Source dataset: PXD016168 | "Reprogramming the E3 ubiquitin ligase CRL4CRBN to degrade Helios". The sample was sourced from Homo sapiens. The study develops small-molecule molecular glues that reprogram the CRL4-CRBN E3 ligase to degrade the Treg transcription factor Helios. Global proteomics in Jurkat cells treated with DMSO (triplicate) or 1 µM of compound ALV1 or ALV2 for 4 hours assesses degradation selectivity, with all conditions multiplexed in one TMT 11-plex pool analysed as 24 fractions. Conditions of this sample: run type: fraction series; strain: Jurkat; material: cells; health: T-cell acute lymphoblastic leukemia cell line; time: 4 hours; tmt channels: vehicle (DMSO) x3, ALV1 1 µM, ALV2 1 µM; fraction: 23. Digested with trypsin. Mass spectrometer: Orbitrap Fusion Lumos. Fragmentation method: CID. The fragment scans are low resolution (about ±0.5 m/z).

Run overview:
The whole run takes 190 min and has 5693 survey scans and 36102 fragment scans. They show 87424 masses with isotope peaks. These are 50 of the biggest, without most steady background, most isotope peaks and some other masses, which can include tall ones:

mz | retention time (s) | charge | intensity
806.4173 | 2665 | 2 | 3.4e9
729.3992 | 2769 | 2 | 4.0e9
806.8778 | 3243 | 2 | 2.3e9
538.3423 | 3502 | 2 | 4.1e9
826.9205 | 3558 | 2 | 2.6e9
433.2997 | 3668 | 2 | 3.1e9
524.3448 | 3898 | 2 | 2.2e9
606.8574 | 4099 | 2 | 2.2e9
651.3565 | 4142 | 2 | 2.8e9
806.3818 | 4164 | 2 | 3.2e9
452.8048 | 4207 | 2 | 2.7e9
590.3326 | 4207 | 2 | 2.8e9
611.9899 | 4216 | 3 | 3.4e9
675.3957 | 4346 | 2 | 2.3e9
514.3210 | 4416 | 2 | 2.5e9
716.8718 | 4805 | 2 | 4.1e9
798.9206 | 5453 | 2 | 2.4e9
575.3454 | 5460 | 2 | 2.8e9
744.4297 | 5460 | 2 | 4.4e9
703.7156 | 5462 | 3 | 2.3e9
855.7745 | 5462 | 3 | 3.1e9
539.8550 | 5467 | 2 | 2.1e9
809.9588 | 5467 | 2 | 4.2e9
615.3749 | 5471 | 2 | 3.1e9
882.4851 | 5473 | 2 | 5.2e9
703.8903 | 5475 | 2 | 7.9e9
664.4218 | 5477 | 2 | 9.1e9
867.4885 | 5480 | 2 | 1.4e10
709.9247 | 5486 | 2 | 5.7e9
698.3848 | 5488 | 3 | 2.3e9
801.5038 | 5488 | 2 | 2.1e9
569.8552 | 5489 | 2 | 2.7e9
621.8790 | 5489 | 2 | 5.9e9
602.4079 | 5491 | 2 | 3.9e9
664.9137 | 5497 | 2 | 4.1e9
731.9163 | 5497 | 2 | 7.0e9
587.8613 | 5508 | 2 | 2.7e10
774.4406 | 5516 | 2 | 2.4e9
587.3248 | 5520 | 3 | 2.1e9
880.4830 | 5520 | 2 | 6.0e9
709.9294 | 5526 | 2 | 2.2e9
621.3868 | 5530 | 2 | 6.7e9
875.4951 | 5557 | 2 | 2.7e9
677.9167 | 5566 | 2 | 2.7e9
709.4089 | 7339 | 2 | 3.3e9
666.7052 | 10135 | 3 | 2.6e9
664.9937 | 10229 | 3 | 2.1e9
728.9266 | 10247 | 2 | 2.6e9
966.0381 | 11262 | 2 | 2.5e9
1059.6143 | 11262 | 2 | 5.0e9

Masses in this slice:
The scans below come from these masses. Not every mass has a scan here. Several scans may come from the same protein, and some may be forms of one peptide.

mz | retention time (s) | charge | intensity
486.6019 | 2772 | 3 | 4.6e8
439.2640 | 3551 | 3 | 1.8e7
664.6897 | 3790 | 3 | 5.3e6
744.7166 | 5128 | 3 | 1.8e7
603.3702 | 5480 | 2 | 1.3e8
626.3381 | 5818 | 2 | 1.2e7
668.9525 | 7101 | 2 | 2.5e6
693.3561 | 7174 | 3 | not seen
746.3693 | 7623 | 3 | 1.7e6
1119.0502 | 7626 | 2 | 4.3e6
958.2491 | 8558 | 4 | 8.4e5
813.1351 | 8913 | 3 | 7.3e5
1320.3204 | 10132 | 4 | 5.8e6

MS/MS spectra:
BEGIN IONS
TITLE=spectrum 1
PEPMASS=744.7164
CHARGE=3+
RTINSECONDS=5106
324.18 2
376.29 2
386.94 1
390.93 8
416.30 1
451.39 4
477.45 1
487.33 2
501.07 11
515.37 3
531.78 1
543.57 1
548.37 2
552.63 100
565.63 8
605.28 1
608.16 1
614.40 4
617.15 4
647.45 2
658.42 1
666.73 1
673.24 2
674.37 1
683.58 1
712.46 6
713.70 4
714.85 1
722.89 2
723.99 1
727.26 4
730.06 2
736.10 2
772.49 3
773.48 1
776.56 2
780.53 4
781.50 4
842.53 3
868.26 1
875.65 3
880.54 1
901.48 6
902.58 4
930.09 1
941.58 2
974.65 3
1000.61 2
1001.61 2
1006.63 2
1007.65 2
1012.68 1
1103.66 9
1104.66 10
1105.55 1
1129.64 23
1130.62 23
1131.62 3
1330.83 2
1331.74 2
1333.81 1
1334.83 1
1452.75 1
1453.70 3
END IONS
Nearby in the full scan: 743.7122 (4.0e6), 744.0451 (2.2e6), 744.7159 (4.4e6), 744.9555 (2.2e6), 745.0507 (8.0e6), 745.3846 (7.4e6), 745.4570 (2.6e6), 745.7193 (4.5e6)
Leading candidate: [TMT6plex]-GAADEVEVEPPEPPGPVASR
Assignment confidence: 0.90
Peak identities: 390.93 (y8²⁺); 501.07 (b8²⁺); 552.63 (y11²⁺); 565.63 (b9²⁺); 617.15 (y12²⁺); 772.49 (b6); 773.48 (b6 13C); 901.48 (b7); 1000.61 (b8); 1006.63 (y10); 1103.66 (y11); 1129.64 (b9); 1331.74 (y13); 1452.75 (b12)

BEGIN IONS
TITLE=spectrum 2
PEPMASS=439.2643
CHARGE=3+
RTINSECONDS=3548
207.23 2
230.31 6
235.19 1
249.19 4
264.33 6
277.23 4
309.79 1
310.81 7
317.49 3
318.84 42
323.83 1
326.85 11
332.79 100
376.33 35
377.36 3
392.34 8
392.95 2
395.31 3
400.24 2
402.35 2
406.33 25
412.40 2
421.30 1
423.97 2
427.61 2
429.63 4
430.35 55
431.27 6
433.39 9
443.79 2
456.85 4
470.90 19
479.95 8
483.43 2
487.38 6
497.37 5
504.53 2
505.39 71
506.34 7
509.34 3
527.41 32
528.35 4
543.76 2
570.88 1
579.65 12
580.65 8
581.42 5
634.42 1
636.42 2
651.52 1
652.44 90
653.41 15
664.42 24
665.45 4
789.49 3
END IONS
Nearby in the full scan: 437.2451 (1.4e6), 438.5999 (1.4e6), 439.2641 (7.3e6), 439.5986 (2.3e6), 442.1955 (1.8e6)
Leading candidate: [TMT6plex]-SLPHFEK[TMT6plex]
Assignment confidence: 0.99
Peak identities: 326.85 (y3²⁺); 332.79 (b4²⁺); 376.33 (y1); 377.36 (y1 13C); 395.31 (y4²⁺); 402.35 (a2); 406.33 (b5²⁺); 430.35 (b2); 431.27 (b2 13C); 433.39 (precursor-H2O³⁺); 470.90 (b6²⁺); 487.38 (y2-H2O); 505.39 (y2); 506.34 (y2 13C); 509.34 (b3-H2O); 527.41 (b3); 528.35 (b3 13C); 652.44 (y3); 653.41 (y3 13C); 664.42 (b4); 665.45 (b4 13C); 789.49 (y4)

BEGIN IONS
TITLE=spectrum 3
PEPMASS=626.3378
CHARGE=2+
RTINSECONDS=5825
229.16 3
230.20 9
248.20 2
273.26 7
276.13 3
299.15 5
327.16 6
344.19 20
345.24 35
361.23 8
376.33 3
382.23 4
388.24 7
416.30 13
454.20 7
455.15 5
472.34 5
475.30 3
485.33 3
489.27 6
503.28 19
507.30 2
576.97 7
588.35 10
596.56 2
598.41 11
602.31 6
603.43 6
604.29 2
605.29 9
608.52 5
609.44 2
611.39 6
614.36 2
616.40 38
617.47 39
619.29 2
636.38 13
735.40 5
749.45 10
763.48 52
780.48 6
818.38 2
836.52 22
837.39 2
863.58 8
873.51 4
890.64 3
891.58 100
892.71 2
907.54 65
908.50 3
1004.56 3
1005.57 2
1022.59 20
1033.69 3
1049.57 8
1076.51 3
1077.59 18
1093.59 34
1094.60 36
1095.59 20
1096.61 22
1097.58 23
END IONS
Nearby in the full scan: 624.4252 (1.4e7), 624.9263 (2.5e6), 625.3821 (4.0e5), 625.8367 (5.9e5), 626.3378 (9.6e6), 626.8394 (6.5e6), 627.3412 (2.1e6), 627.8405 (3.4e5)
Leading candidate: [TMT6plex]-DASIFQWR
Assignment confidence: 0.99
Peak identities: 344.19 (y2-NH3); 345.24 (b1); 361.23 (y2); 388.24 (a2); 416.30 (b2); 472.34 (y3-NH3); 475.30 (a3); 485.33 (b3-H2O); 489.27 (y3); 503.28 (b3); 598.41 (b4-H2O); 616.40 (b4); 617.47 (precursor-H2O²⁺); 619.29 (y4-NH3); 636.38 (y4); 749.45 (y5); 763.48 (b5); 836.52 (y6); 837.39 (y6 13C); 863.58 (a6); 873.51 (b6-H2O); 891.58 (b6); 892.71 (b6 13C); 907.54 (y7); 908.50 (y7 13C); 1049.57 (a7); 1077.59 (b7)

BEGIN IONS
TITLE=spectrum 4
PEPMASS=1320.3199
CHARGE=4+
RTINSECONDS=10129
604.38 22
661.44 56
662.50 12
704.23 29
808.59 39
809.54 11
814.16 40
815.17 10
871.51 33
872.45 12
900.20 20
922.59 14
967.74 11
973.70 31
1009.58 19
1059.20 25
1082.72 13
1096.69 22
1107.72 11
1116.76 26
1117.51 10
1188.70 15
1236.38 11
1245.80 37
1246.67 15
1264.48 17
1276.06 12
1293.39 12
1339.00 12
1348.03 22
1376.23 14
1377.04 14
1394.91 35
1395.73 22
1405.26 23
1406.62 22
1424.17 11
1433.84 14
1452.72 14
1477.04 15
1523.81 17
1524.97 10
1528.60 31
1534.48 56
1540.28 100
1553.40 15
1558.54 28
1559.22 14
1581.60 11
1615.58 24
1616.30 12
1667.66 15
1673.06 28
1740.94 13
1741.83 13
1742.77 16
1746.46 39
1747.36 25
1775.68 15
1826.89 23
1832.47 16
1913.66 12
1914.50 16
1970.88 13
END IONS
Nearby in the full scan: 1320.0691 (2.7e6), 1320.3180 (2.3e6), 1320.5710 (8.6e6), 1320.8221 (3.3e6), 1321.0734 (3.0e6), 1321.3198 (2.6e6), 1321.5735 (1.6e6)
Leading candidate: unassigned

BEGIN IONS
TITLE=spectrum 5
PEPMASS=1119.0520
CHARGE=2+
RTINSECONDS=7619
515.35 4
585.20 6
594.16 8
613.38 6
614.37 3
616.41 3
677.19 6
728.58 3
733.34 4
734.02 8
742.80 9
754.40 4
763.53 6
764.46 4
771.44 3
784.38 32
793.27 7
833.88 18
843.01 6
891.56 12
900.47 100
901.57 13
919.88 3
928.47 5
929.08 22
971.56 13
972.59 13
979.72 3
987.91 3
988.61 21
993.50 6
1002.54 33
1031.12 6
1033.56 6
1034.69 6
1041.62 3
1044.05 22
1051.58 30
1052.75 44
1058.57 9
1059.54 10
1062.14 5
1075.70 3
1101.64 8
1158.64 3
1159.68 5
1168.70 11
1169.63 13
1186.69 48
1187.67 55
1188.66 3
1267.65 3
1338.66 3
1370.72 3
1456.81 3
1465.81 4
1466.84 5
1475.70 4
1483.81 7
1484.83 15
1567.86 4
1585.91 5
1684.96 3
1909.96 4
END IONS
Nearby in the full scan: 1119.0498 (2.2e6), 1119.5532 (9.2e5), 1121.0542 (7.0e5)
Leading candidate: [TMT6plex]-VGETFHASQPSLTVDGFTD
Assignment confidence: 0.99
Peak identities: 515.35 (b3); 616.41 (b4); 754.40 (y7); 763.53 (b5); 900.47 (b6); 901.57 (b6 13C); 928.47 (b16²⁺); 971.56 (b7); 1033.56 (y10-H2O); 1051.58 (y10); 1052.75 (b18²⁺); 1058.57 (b8); 1158.64 (a9); 1168.70 (b9-H2O); 1169.63 (b9-NH3); 1186.69 (b9); 1370.72 (b11); 1456.81 (y14-H2O); 1465.81 (b12-H2O); 1466.84 (b12-NH3); 1483.81 (b12); 1567.86 (b13-NH3)

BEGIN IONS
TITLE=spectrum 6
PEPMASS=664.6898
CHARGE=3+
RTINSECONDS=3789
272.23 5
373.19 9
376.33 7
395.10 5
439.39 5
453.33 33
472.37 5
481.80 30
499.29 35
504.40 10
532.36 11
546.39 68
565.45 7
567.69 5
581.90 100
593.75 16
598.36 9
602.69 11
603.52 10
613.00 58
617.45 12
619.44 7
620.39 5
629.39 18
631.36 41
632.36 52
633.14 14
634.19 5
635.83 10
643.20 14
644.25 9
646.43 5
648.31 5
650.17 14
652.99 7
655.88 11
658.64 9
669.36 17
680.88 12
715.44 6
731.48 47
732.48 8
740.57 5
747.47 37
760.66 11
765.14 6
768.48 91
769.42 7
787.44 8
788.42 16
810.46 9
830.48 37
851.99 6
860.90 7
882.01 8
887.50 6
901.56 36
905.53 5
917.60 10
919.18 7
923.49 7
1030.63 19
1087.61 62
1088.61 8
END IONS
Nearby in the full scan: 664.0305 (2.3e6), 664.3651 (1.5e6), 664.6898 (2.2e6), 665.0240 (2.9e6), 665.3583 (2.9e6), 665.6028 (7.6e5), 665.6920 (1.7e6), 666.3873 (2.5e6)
Leading candidate: [TMT6plex]-PGDVAVHGEAVVC[Carbamidomethyl]VTPR
Assignment confidence: 0.99
Peak identities: 272.23 (y2); 373.19 (y3); 453.33 (b7²⁺); 472.37 (y4); 481.80 (b8²⁺); 499.29 (b3); 546.39 (b9²⁺); 581.90 (b10²⁺); 598.36 (b4); 613.00 (y11²⁺); 631.36 (b11²⁺); 632.36 (y5); 669.36 (b5); 680.88 (b12²⁺); 731.48 (y6); 732.48 (y6 13C); 747.47 (y14²⁺); 768.48 (b6); 769.42 (b6 13C); 810.46 (b14²⁺); 830.48 (y7); 851.99 (b15-H2O²⁺); 860.90 (b15²⁺); 887.50 (b7-H2O); 901.56 (y8); 905.53 (b7); 1030.63 (y9); 1087.61 (y10); 1088.61 (y10 13C)

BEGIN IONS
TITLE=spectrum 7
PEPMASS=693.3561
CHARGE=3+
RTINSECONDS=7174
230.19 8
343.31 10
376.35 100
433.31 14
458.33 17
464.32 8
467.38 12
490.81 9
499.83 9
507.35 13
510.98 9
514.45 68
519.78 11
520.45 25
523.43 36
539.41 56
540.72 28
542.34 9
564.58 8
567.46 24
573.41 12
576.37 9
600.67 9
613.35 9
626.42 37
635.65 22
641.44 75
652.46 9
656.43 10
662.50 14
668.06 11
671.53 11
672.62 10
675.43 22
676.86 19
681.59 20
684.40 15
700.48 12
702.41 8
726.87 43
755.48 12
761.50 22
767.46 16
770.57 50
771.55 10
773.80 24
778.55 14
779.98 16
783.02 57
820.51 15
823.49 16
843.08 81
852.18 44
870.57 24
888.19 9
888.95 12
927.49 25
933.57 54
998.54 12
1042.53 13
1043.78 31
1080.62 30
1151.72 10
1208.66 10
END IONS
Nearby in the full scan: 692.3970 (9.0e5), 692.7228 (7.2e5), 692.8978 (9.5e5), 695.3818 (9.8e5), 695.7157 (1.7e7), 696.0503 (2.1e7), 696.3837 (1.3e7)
Leading candidate: [TMT6plex]-YNPDTLFQDESYK[TMT6plex]
Assignment confidence: 0.99
Peak identities: 376.35 (y1); 458.33 (b6-H2O²⁺); 467.38 (b6²⁺); 499.83 (y6²⁺); 507.35 (b2); 539.41 (y2); 573.41 (y7²⁺); 576.37 (a3); 626.42 (y3); 662.50 (b9²⁺); 671.53 (y9-H2O²⁺); 702.41 (b4-NH3); 726.87 (b10²⁺); 755.48 (y4); 761.50 (b11-H2O²⁺); 770.57 (b11²⁺); 820.51 (b5); 843.08 (b12-H2O²⁺); 852.18 (b12²⁺); 870.57 (y5); 933.57 (b6); 998.54 (y6); 1080.62 (b7); 1208.66 (b8)

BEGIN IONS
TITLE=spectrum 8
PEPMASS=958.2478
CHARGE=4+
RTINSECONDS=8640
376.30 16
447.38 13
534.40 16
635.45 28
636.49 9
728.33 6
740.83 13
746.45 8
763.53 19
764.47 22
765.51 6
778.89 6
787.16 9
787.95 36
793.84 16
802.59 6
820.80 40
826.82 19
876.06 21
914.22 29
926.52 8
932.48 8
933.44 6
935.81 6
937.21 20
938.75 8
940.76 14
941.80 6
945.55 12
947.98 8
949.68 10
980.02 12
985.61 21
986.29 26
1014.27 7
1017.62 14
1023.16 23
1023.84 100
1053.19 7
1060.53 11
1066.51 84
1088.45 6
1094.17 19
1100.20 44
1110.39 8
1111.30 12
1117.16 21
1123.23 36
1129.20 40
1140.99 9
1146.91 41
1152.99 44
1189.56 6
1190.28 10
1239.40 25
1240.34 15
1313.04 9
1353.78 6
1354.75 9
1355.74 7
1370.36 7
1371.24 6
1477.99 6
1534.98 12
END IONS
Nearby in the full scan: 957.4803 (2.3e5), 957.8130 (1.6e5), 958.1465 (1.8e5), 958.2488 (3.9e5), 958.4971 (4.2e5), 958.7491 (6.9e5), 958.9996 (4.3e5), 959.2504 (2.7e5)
Leading candidate: no peptide assigned

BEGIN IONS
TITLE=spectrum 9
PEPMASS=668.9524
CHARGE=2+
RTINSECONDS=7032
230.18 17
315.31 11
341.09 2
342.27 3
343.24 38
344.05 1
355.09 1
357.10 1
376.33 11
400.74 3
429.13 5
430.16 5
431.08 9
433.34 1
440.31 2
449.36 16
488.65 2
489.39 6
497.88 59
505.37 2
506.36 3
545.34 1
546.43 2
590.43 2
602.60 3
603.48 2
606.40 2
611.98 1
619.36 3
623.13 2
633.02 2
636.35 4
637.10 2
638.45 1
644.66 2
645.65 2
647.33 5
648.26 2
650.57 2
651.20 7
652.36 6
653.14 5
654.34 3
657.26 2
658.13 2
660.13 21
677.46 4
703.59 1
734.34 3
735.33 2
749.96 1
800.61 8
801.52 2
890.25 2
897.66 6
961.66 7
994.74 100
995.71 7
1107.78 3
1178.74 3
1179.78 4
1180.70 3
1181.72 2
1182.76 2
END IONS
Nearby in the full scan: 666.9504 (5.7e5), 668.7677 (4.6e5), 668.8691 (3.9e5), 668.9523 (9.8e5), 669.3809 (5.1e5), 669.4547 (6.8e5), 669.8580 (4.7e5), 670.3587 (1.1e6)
Leading candidate: [TMT6plex]-LPPPTILK[TMT6plex]
Assignment confidence: 0.99
Peak identities: 315.31 (a1); 343.24 (b1); 376.33 (y1); 400.74 (y5²⁺); 440.31 (b2); 449.36 (y6²⁺); 489.39 (y2); 497.88 (y7²⁺); 602.60 (y3); 660.13 (precursor-H2O²⁺); 800.61 (y5); 801.52 (y5 13C); 897.66 (y6); 961.66 (b7); 994.74 (y7); 995.71 (y7 13C)

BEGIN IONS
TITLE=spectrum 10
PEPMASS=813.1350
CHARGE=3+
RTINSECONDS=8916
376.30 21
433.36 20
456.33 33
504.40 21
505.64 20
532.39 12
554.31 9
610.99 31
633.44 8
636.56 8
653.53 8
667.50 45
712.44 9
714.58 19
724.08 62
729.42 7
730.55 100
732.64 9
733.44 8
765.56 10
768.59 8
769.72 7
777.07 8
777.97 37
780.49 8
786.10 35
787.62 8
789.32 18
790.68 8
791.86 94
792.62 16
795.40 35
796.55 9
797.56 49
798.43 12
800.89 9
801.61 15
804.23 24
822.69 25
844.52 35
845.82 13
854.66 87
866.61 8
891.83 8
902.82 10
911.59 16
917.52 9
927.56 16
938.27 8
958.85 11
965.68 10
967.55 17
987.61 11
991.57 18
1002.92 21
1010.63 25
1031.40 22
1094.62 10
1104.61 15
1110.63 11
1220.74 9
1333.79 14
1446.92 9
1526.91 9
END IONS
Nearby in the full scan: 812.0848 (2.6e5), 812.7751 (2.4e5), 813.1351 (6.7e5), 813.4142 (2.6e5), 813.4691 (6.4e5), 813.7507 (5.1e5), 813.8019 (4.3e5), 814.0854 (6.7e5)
Leading candidate: [TMT6plex]-RIPAEDVPLLLM[Oxidation]NPEAGK[TMT6plex]
Assignment confidence: 0.99
Peak identities: 376.30 (y1); 433.36 (y2); 456.33 (b6²⁺); 504.40 (y3); 554.31 (b8²⁺); 610.99 (b9²⁺); 633.44 (y4); 667.50 (b4 or b10²⁺); 712.44 (y5-H2O); 714.58 (y11²⁺); 724.08 (b11²⁺); 730.55 (y5); 768.59 (a5); 797.56 (b12²⁺); 844.52 (y6); 854.66 (b13²⁺); 911.59 (b6); 967.55 (b15²⁺); 991.57 (y7); 1010.63 (b7); 1104.61 (y8); 1220.74 (b9); 1333.79 (b10); 1446.92 (b11); 1526.91 (y12)

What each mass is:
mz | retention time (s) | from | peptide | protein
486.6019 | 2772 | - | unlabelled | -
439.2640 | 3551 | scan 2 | [TMT6plex]-SLPHFEK[TMT6plex] | POLR3A
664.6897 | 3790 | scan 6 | [TMT6plex]-PGDVAVHGEAVVC[Carbamidomethyl]VTPR | POLR3A
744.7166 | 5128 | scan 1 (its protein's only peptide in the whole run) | [TMT6plex]-GAADEVEVEPPEPPGPVASR | NFATC2IP (rests on one peptide)
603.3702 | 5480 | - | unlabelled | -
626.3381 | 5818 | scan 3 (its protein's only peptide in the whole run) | [TMT6plex]-DASIFQWR | EML3 (rests on one peptide)
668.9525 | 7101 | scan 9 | [TMT6plex]-LPPPTILK[TMT6plex] | POLR3A
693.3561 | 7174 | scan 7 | [TMT6plex]-YNPDTLFQDESYK[TMT6plex] | CHD8
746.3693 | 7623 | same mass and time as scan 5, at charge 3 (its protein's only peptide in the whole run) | [TMT6plex]-VGETFHASQPSLTVDGFTD | SMAD2 (rests on one peptide)
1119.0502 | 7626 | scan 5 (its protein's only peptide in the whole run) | [TMT6plex]-VGETFHASQPSLTVDGFTD | SMAD2 (rests on one peptide)
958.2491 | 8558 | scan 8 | unlabelled | -
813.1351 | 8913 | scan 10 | [TMT6plex]-RIPAEDVPLLLM[Oxidation]NPEAGK[TMT6plex] | POLR3A
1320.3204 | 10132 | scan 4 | unlabelled | -

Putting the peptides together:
- Scans 2, 6, 9 and 10: 4 peptides of DNA-directed RNA polymerase III subunit RPC1 (POLR3A, O14802). These scans cover residues 229-246, 583-590, 817-823 and 1162-1178 of its 1390 residues.